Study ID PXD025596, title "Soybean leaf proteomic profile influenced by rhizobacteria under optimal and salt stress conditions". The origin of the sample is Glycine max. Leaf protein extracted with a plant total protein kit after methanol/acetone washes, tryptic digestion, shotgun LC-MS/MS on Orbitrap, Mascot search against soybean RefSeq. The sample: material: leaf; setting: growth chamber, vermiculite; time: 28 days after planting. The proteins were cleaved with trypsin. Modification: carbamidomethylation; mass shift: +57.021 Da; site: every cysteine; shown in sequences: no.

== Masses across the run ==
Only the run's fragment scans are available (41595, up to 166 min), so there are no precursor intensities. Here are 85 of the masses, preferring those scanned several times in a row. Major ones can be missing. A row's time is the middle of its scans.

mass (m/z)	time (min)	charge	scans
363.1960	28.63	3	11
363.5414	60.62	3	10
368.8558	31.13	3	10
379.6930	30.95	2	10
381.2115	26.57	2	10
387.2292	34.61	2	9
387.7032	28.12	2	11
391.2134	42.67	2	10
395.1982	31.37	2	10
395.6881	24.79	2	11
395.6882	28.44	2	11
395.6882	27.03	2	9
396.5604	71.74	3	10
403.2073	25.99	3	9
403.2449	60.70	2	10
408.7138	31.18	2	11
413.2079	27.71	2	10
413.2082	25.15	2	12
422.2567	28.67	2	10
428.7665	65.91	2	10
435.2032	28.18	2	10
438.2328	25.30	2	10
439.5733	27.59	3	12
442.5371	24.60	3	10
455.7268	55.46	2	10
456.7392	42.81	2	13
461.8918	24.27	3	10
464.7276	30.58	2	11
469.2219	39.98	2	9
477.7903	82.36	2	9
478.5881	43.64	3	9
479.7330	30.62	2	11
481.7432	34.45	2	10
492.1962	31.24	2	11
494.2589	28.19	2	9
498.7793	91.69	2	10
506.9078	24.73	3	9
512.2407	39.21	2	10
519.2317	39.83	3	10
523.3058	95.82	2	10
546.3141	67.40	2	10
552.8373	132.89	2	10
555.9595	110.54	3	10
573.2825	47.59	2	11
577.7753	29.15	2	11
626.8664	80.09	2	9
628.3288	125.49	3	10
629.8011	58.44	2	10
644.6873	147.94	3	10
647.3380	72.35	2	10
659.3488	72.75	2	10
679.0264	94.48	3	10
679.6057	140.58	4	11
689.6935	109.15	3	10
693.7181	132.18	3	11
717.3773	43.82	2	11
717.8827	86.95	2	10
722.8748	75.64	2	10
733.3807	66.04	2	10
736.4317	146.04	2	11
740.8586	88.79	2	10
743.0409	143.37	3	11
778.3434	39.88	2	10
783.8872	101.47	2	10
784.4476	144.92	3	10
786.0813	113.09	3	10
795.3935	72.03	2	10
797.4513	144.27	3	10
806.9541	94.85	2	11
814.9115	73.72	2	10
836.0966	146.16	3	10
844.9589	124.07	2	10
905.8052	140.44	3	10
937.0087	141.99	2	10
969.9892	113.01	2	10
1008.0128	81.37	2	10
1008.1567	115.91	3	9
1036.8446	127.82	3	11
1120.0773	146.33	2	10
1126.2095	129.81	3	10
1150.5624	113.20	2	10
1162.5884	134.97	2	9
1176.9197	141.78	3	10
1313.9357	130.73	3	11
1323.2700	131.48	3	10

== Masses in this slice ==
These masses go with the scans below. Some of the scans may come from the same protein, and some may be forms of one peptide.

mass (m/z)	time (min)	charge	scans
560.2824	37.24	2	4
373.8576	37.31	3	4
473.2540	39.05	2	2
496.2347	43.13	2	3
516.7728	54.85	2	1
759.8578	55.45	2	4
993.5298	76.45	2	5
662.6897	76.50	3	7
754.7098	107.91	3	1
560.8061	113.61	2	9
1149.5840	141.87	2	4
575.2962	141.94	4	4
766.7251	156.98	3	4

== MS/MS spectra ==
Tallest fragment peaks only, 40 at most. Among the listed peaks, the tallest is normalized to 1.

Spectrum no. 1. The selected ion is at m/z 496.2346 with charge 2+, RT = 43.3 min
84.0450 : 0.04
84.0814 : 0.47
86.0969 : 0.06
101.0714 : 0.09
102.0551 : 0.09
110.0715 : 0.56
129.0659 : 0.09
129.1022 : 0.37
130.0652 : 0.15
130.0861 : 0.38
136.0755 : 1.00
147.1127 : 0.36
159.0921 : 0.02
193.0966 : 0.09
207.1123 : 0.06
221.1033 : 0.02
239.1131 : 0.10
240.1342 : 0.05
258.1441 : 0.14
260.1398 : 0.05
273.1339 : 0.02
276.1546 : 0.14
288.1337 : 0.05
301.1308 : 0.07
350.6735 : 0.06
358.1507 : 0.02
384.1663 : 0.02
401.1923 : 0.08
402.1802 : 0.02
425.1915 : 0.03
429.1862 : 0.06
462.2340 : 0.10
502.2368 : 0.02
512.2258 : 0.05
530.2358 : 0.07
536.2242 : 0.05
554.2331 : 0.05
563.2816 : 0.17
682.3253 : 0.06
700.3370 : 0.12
Likeliest peptide: AGYHTWEK - confident
From: Stem 28 kDa glycoprotein (VSPA, P15490) (or a close relative)
Assigned peaks:
mz,ion
84.0450,imm. E-H2O
84.0814,imm. K-NH3
101.0714,a2
102.0551,imm. E
110.0715,imm. H
129.0659,b2
129.1022,y1-H2O
130.0861,y1-NH3
136.0755,imm. Y
147.1127,y1
159.0921,imm. W
221.1033,int. HT-H2O
239.1131,int. HT
258.1441,y2-H2O
260.1398,int. TW-CO
273.1339,int. YH-CO
276.1546,y2
288.1337,int. TW
301.1308,int. YH
350.6735,y5^2
358.1507,int. GYH
401.1923,a4
425.1915,int. HTW
429.1862,b4
462.2340,y3
502.2368,a5
512.2258,b5-H2O
530.2358,b5
554.2331,int. HTWE
563.2816,y4
682.3253,y5-H2O
700.3370,y5

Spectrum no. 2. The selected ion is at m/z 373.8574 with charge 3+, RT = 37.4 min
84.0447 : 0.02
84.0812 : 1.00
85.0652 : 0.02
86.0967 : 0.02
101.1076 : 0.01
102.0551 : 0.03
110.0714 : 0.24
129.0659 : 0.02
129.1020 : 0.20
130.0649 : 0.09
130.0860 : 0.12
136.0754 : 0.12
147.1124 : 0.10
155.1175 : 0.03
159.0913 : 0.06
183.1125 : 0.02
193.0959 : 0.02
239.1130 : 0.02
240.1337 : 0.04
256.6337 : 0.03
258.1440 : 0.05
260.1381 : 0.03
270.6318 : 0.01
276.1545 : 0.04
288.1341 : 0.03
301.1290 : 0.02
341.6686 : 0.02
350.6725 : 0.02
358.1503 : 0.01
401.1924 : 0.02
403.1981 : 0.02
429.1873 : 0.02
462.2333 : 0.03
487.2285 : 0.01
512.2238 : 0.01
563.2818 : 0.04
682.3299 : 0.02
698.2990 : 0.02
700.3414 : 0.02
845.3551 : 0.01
Against scan 1, this peptide measures about 128.10 Da heavier. Recurring here: scan 1's y1, y2, y3, y4, y5 and y5^2.
Likeliest peptide: KAGYHTWEK - confident
From: Stem 28 kDa glycoprotein (VSPA, P15490) (or a close relative)
Assigned peaks:
mz,ion
84.0447,imm. E-H2O
84.0812,imm. K-NH3
101.1076,a1
102.0551,imm. E
110.0714,imm. H
129.1020,y1-H2O
130.0860,y1-NH3
136.0754,imm. Y
147.1124,y1
159.0913,imm. W
183.1125,b2-NH3
240.1337,b3-NH3
258.1440,y2-H2O
270.6318,b5-NH3^2
276.1545,y2
341.6686,y5-H2O^2
350.6725,y5^2
358.1503,int. GYH
403.1981,b4-NH3
429.1873,int. AGYH
462.2333,y3
487.2285,b8^2
563.2818,y4
682.3299,y5-H2O
700.3414,y5

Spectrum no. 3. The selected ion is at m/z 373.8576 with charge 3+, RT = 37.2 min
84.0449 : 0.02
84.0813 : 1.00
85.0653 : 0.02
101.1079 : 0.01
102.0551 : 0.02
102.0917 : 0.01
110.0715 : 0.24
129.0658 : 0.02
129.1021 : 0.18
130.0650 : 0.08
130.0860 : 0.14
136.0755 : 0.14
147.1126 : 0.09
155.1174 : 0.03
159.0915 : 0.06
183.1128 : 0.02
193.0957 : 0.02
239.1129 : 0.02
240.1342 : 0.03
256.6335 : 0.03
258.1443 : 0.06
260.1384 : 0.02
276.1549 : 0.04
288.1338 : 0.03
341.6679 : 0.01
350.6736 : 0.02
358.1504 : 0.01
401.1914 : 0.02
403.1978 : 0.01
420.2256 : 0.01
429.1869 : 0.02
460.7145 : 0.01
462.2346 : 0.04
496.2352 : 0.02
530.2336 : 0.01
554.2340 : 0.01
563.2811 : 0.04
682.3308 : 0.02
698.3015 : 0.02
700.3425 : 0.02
The same precursor as scan 2 and at about the same time. The peaks in common include that scan's y1, y2, y3, y4, y5 and y5^2.
Likeliest peptide: KAGYHTWEK - confident
From: Stem 28 kDa glycoprotein (VSPA, P15490) (or a close relative)
Assigned peaks:
mz,ion
84.0449,imm. E-H2O
84.0813,imm. K-NH3
101.1079,a1
102.0551,imm. E
110.0715,imm. H
129.1021,y1-H2O
130.0860,y1-NH3
136.0755,imm. Y
147.1126,y1
159.0915,imm. W
183.1128,b2-NH3
240.1342,b3-NH3
258.1443,y2-H2O
276.1549,y2
341.6679,y5-H2O^2
350.6736,y5^2
358.1504,int. GYH
403.1978,b4-NH3
420.2256,b4
429.1869,int. AGYH
460.7145,y7^2
462.2346,y3
496.2352,y8^2
554.2340,int. HTWE
563.2811,y4
682.3308,y5-H2O
700.3425,y5

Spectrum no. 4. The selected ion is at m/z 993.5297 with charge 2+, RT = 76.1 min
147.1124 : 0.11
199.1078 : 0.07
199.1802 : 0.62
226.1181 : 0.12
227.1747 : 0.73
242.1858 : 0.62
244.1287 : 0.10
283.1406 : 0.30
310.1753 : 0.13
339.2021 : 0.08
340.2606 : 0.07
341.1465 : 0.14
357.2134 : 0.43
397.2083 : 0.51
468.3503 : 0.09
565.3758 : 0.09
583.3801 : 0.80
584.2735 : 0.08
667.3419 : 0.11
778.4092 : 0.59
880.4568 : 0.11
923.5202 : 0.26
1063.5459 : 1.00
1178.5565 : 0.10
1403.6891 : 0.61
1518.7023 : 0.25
Likeliest peptide: LILKDPQDPSTPNAVSYK - confident
From: Stem 28 kDa glycoprotein (VSPA, P15490) (or a close relative)
Assigned peaks:
mz,ion
147.1124,y1
199.1078,int. TP
199.1802,a2
226.1181,int. PQ
227.1747,b2
242.1858,int. LK
244.1287,int. KD
283.1406,int. PNA
310.1753,y2
340.2606,b3
341.1465,int. DPQ
357.2134,int. LKD
397.2083,y3
468.3503,b4
565.3758,b5-H2O
583.3801,b5
778.4092,y7
880.4568,y16^2
923.5202,b8
1063.5459,y10
1178.5565,y11
1403.6891,y13
1518.7023,y14

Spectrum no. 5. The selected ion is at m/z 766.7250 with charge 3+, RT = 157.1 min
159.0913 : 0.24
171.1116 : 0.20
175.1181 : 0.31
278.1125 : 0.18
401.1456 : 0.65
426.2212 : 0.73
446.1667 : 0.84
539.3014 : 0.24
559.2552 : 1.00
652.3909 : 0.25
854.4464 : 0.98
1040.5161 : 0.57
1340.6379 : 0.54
Likeliest peptide: QGYNIVGIIGDQWSDLLGGHR - probable
From: Stem 28 kDa glycoprotein (VSPA, P15490) (or a close relative)
Assigned peaks:
mz,ion
159.0913,imm. W
171.1116,int. GI
175.1181,y1
278.1125,int. YN
426.2212,y4
446.1667,b4-NH3
539.3014,y5
559.2552,b5-NH3
652.3909,y6
854.4464,y8
1040.5161,y9
1340.6379,y12

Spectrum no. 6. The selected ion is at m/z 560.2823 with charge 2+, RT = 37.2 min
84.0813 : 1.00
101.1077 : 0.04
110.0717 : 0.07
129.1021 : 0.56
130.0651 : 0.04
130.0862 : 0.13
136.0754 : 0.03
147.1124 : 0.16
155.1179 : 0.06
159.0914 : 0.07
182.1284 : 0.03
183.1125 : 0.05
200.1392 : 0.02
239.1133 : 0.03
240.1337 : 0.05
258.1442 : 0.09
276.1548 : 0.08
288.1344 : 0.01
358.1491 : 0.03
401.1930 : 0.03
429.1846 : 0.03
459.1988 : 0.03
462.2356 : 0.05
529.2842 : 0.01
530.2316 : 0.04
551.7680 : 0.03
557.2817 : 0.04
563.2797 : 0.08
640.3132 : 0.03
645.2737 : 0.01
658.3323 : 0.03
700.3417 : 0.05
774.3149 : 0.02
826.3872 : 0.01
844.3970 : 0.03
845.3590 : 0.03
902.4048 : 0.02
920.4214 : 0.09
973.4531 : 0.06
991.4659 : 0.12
The same neutral mass as scan 2, in a different charge state and at about the same time. The peaks in common include that scan's y1, y2, y3, y4 and y5.
Likeliest peptide: KAGYHTWEK - confident
From: Stem 28 kDa glycoprotein (VSPA, P15490) (or a close relative)
Assigned peaks:
mz,ion
84.0813,imm. K-NH3
101.1077,a1
110.0717,imm. H
129.1021,y1-H2O
130.0862,y1-NH3
136.0754,imm. Y
147.1124,y1
159.0914,imm. W
182.1284,b2-H2O
183.1125,b2-NH3
200.1392,b2
239.1133,int. HT
240.1337,b3-NH3
258.1442,y2-H2O
276.1548,y2
288.1344,int. TW
358.1491,int. GYH
429.1846,int. AGYH
459.1988,int. GYHT
462.2356,y3
529.2842,a5
551.7680,precursor-NH3^2
557.2817,b5
563.2797,y4
640.3132,b6-H2O
658.3323,b6
700.3417,y5
826.3872,b7-H2O
844.3970,b7
902.4048,y7-H2O
920.4214,y7
973.4531,b8
991.4659,y8

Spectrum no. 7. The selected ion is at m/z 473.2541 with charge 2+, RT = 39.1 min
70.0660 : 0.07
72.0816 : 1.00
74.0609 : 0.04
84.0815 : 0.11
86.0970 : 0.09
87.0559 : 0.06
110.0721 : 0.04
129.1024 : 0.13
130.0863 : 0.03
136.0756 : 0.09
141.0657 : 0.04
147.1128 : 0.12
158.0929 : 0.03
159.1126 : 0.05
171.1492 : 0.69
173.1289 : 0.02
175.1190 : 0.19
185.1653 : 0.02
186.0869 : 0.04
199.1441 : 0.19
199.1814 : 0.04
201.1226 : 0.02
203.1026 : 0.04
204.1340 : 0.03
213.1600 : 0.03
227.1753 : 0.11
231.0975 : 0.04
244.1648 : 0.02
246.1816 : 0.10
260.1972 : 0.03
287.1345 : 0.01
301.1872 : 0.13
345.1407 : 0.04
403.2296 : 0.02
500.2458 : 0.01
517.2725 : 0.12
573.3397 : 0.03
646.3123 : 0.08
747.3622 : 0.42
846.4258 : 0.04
Likeliest peptide: VVTENVER - confident
From: Light-regulated protein (LOC100305960, I1MLA2)
Assigned peaks:
mz,ion
72.0816,imm. V
74.0609,imm. T
87.0559,imm. N
158.0929,y1-NH3
171.1492,a2
173.1289,int. VT-CO
175.1190,y1
199.1441,b2
201.1226,int. VT
203.1026,int. TE-CO
231.0975,int. TE
287.1345,y2-NH3
345.1407,int. TEN
403.2296,y3
500.2458,y4-NH3
517.2725,y4
646.3123,y5
747.3622,y6
846.4258,y7

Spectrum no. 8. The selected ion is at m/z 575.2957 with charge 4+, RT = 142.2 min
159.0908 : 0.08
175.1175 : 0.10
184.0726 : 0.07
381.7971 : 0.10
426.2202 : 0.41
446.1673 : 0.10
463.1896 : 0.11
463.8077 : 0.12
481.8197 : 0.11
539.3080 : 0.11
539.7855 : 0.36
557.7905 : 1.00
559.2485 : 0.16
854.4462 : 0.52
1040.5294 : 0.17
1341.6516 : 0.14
Same neutral mass as scan 5, in a different charge state, but 15 min earlier. The peaks in common include scan 5's y1, y4, y5, y8 and y9.
Likeliest peptide: QGYNIVGIIGDQWSDLLGGHR - probable
From: Stem 28 kDa glycoprotein (VSPA, P15490) (or a close relative)
Assigned peaks:
mz,ion
159.0908,imm. W
175.1175,y1
426.2202,y4
446.1673,b4-NH3
463.1896,b4
539.3080,y5
559.2485,b5-NH3
854.4462,y8
1040.5294,y9

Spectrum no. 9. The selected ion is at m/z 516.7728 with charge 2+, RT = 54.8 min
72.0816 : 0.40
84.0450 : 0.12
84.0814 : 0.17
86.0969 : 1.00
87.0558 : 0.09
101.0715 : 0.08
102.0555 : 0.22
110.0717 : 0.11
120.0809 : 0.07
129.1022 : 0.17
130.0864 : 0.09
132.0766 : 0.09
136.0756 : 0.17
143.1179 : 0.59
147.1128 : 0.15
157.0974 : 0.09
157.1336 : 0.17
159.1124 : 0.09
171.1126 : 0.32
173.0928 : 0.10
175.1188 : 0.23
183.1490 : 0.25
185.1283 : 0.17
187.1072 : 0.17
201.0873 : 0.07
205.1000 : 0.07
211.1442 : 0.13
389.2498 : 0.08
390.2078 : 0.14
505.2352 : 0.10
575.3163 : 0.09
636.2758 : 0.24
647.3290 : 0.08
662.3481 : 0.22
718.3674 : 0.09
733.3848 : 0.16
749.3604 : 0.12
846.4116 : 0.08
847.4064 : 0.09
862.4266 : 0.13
Likeliest peptide: GLEASGETLR - probable
From: DNA/pantothenate metabolism flavoprotein C-terminal domain-containing protein (LOC100777777, C6TI98)
Assigned peaks:
mz,ion
84.0450,imm. E-H2O
86.0969,imm. L/I
102.0555,imm. E
143.1179,a2
171.1126,b2
173.0928,int. EA-CO
175.1188,y1
201.0873,int. EA
389.2498,y3
575.3163,y5
662.3481,y6
733.3848,y7
862.4266,y8

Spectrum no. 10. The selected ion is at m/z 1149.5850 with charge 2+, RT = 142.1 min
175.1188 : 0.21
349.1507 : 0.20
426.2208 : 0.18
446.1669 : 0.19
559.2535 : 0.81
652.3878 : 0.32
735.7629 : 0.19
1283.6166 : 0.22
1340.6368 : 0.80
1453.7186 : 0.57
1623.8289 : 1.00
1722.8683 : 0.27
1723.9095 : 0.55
The same neutral mass as scan 5, in a different charge state, but 15 min earlier. Recurring here: scan 5's y1, y4, y6 and y12.
Likeliest peptide: QGYNIVGIIGDQWSDLLGGHR - probable
From: Stem 28 kDa glycoprotein (VSPA, P15490) (or a close relative)
Assigned peaks:
mz,ion
175.1188,y1
349.1507,b3
426.2208,y4
446.1669,b4-NH3
559.2535,b5-NH3
652.3878,y6
1283.6166,y11
1340.6368,y12
1453.7186,y13
1623.8289,y15

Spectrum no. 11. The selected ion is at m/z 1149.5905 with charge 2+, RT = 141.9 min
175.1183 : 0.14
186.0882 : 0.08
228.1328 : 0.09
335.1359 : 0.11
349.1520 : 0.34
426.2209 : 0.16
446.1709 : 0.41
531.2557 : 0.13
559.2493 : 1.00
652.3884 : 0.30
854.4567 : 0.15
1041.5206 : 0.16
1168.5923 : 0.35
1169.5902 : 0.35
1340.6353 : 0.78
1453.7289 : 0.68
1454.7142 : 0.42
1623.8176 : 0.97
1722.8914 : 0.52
Same precursor as scan 10 and at about the same time. Recurring here: scan 10's b3, y1, y4, y6, y12, y13 and y15.
Likeliest peptide: QGYNIVGIIGDQWSDLLGGHR - confident
From: Stem 28 kDa glycoprotein (VSPA, P15490) (or a close relative)
Assigned peaks:
mz,ion
175.1183,y1
186.0882,b2
228.1328,int. NI
335.1359,int. GYN
349.1520,b3
426.2209,y4
446.1709,b4-NH3
559.2493,b5-NH3
652.3884,y6
854.4567,y8
1168.5923,y10
1169.5902,y10 isotope
1340.6353,y12
1453.7289,y13
1623.8176,y15
1722.8914,y16

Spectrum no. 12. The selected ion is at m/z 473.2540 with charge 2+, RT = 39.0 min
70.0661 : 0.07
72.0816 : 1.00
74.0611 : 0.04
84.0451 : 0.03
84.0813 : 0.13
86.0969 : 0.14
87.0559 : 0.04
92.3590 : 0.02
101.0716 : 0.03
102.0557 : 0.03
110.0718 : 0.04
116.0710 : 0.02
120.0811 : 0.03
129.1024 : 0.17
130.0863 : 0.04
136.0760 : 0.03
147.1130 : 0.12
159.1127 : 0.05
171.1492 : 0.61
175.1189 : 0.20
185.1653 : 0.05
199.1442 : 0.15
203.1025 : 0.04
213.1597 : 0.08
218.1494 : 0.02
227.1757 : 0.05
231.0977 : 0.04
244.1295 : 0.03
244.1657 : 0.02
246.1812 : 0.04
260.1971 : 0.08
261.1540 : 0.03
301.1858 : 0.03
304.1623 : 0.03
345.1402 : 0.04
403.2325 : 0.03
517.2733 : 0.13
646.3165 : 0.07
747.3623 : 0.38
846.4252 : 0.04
Same precursor as scan 7 and at about the same time. The peaks in common include that scan's b2, y1, y3, y4, y5, y6 and y7.
Likeliest peptide: VVTENVER - confident
From: Light-regulated protein (LOC100305960, I1MLA2)
Assigned peaks:
mz,ion
72.0816,imm. V
74.0611,imm. T
84.0451,imm. E-H2O
87.0559,imm. N
102.0557,imm. E
171.1492,a2
175.1189,y1
199.1442,b2
203.1025,int. TE-CO
231.0977,int. TE
304.1623,y2
345.1402,int. TEN
403.2325,y3
517.2733,y4
646.3165,y5
747.3623,y6
846.4252,y7

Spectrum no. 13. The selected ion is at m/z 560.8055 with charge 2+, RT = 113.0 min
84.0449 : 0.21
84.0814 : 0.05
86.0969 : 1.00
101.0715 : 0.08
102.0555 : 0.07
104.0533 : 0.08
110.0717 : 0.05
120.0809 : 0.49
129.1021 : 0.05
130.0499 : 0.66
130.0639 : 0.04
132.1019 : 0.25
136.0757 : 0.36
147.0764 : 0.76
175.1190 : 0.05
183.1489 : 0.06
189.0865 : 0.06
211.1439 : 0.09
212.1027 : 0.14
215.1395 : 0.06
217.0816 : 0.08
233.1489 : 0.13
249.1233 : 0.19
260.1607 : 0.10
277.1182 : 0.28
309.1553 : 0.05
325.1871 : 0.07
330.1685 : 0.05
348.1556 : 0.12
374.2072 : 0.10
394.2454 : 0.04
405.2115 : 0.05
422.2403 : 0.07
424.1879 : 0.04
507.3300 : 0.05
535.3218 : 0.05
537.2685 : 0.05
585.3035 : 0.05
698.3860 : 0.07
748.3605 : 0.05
Likeliest peptide: LPNPLYYIQ - confident
From: Stem 28 kDa glycoprotein (VSPA, P15490)
Assigned peaks:
mz,ion
84.0449,imm. Q-NH3
86.0969,imm. L/I
101.0715,imm. Q
130.0499,y1-NH3
136.0757,imm. Y
147.0764,y1
183.1489,a2
211.1439,b2
212.1027,int. PN
260.1607,y2
309.1553,int. PNP
325.1871,b3
374.2072,int. PLY
394.2454,a4
405.2115,b4-NH3
422.2403,b4
507.3300,a5
535.3218,b5
537.2685,int. PLYY
585.3035,int. PNPLY
698.3860,b6

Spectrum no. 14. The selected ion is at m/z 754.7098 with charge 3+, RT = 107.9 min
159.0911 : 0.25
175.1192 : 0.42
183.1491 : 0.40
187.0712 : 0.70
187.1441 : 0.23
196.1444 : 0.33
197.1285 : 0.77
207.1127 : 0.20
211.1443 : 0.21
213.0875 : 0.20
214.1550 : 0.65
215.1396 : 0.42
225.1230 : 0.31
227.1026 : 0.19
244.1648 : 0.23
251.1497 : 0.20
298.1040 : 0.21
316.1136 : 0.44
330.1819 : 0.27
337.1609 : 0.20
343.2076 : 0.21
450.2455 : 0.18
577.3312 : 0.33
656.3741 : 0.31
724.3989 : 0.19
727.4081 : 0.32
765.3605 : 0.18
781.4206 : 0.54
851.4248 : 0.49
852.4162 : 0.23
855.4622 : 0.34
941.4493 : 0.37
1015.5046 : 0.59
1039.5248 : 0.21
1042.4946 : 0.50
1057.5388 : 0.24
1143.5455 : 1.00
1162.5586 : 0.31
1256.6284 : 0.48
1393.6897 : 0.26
Likeliest peptide: QLGEELAQHLTTCGFTSTLR - probable
From: HMA domain-containing protein (LOC100527143, I1KUD1)
Assigned peaks:
mz,ion
175.1192,y1
187.0712,int. GE
187.1441,int. LT-CO
197.1285,int. LT-H2O
214.1550,a2
215.1396,int. LT
225.1230,b2-NH3
251.1497,int. HL
298.1040,int. GEE-H2O
316.1136,int. GEE
337.1609,int. AQH
450.2455,int. LAQH
577.3312,y5
724.3989,y6
781.4206,y7
851.4248,b8-H2O
852.4162,b8-NH3
941.4493,y8
1042.4946,y9
1143.5455,y10
1256.6284,y11
1393.6897,y12
Probably co-isolated: FSLFCQAALEAPR, 2+, precursor 755.38. Ions: y3 343.2076, y6 656.3741, y7 727.4081, y9 1015.5046

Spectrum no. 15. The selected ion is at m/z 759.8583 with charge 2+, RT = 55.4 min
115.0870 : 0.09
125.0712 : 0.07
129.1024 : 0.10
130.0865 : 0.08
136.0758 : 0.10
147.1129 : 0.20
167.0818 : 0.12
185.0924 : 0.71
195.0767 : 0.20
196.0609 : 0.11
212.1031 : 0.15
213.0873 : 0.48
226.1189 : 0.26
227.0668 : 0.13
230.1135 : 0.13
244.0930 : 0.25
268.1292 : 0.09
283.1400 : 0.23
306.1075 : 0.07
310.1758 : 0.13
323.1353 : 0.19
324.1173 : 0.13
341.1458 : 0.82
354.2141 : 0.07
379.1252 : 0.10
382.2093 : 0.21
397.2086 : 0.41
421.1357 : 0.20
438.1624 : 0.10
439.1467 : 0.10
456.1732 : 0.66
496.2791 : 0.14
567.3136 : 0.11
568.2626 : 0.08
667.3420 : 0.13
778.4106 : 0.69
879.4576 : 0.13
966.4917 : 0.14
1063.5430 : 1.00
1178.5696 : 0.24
Compared with scan 4, this peptide measures about 467.34 Da lighter. The peaks in common include scan 4's y1, y2, y3, y7, y10 and y11. Moved by the same mass: scan 4's b8 to 456.1732 (b4 here).
Likeliest peptide: DPQDPSTPNAVSYK - confident
From: Stem 28 kDa glycoprotein (VSPA, P15490) (or a close relative)
Assigned peaks:
mz,ion
129.1024,y1-H2O
130.0865,y1-NH3
136.0758,imm. Y
147.1129,y1
185.0924,a2
195.0767,b2-H2O
212.1031,int. PN
213.0873,b2
226.1189,int. PQ
244.0930,int. QD
283.1400,int. PNA
310.1758,y2
323.1353,b3-H2O
324.1173,b3-NH3
341.1458,b3
382.2093,int. PNAV
397.2086,y3
438.1624,b4-H2O
439.1467,b4-NH3
456.1732,b4
496.2791,y4
567.3136,y5
778.4106,y7
879.4576,y8
966.4917,y9
1063.5430,y10
1178.5696,y11

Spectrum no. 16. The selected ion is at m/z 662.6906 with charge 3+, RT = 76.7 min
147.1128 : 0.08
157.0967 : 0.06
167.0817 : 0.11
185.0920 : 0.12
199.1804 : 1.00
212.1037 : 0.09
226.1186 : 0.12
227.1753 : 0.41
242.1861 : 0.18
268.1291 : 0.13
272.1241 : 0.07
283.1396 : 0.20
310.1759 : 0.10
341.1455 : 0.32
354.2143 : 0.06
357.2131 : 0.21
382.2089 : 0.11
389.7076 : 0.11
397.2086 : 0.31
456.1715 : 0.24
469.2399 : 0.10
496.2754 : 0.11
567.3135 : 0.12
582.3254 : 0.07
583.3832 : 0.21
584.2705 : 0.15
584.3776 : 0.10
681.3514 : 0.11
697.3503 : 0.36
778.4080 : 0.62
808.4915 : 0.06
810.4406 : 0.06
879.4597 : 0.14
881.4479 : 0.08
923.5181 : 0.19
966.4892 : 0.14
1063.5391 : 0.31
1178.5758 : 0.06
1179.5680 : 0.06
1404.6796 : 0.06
Same neutral mass as scan 4, in a different charge state. Shared peaks include that scan's b5, b8, y1, y2, y3, y7, y10 and y11.
Likeliest peptide: LILKDPQDPSTPNAVSYK - confident
From: Stem 28 kDa glycoprotein (VSPA, P15490) (or a close relative)
Assigned peaks:
mz,ion
147.1128,y1
157.0967,int. PS-CO
167.0817,int. PS-H2O
185.0920,int. PS
199.1804,a2
212.1037,int. PN
226.1186,int. PQ
227.1753,b2
242.1861,int. LK
283.1396,int. PNA
310.1759,y2
341.1455,int. DPQ
357.2131,int. LKD
382.2089,int. PNAV
389.7076,y7^2
397.2086,y3
456.1715,int. DPQD
469.2399,int. KDPQ
496.2754,y4
567.3135,y5
583.3832,b5
681.3514,y6
778.4080,y7
808.4915,b7
879.4597,y8
923.5181,b8
966.4892,y9
1063.5391,y10
1178.5758,y11

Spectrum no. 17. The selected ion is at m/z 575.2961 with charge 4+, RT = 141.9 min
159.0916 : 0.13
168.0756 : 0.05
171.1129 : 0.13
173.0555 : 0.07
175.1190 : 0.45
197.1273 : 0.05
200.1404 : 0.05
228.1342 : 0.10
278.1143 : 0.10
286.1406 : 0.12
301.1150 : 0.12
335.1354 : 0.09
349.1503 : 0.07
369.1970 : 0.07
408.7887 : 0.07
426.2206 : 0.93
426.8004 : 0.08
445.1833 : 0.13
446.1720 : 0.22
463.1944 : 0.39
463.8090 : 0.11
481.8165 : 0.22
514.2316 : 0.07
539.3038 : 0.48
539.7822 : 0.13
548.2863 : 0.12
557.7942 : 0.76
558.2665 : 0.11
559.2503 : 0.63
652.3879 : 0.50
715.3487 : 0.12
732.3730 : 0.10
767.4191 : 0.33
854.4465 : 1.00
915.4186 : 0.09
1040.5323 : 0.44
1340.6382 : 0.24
The same neutral mass as scan 10, at another charge and at about the same time. Recurring here: scan 10's b3, y1, y4, y6 and y12.
Likeliest peptide: QGYNIVGIIGDQWSDLLGGHR - confident
From: Stem 28 kDa glycoprotein (VSPA, P15490) (or a close relative)
Assigned peaks:
mz,ion
159.0916,imm. W
168.0756,b2-H2O
171.1129,int. GI
173.0555,int. GD
175.1190,y1
200.1404,int. NI-CO
228.1342,int. NI
278.1143,int. YN
286.1406,int. IGD
301.1150,int. GDQ
335.1354,int. GYN
349.1503,b3
369.1970,y3
426.2206,y4
445.1833,b4-H2O
446.1720,b4-NH3
463.1944,b4
539.3038,y5
558.2665,b5-H2O
559.2503,b5-NH3
652.3879,y6
715.3487,b7-NH3
732.3730,b7
767.4191,y7
854.4465,y8
1040.5323,y9
1340.6382,y12

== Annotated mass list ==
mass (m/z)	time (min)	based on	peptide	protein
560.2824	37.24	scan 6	KAGYHTWEK	VSPA (or a close relative)
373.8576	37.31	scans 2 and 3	KAGYHTWEK	VSPA (or a close relative)
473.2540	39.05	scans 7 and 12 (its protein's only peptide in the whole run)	VVTENVER	Light-regulated protein (I1MLA2) (rests on one peptide)
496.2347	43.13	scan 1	AGYHTWEK	VSPA (or a close relative)
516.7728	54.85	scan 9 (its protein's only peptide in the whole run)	GLEASGETLR	DNA/pantothenate metabolism flavoprotein C-terminal domain-containing protein (C6TI98) (rests on one peptide)
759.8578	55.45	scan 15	DPQDPSTPNAVSYK	VSPA (or a close relative)
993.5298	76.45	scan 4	LILKDPQDPSTPNAVSYK	VSPA (or a close relative)
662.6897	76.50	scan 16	LILKDPQDPSTPNAVSYK	VSPA (or a close relative)
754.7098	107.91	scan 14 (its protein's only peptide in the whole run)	QLGEELAQHLTTCGFTSTLR	HMA domain-containing protein (I1KUD1) (rests on one peptide)
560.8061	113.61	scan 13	LPNPLYYIQ	VSPA
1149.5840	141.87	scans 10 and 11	QGYNIVGIIGDQWSDLLGGHR	VSPA (or a close relative)
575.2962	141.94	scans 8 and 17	QGYNIVGIIGDQWSDLLGGHR	VSPA (or a close relative)
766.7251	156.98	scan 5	QGYNIVGIIGDQWSDLLGGHR	VSPA (or a close relative)

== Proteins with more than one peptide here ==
- Scans 1, 2, 3, 4, 5, 6, 8, 10, 11, 13, 15, 16 and 17: 6 peptides of Stem 28 kDa glycoprotein (VSPA, P15490). These scans cover residues 182-208, 218-238 and 246-254 of its 254 residues. 5 of the peptides could also come from a close relative.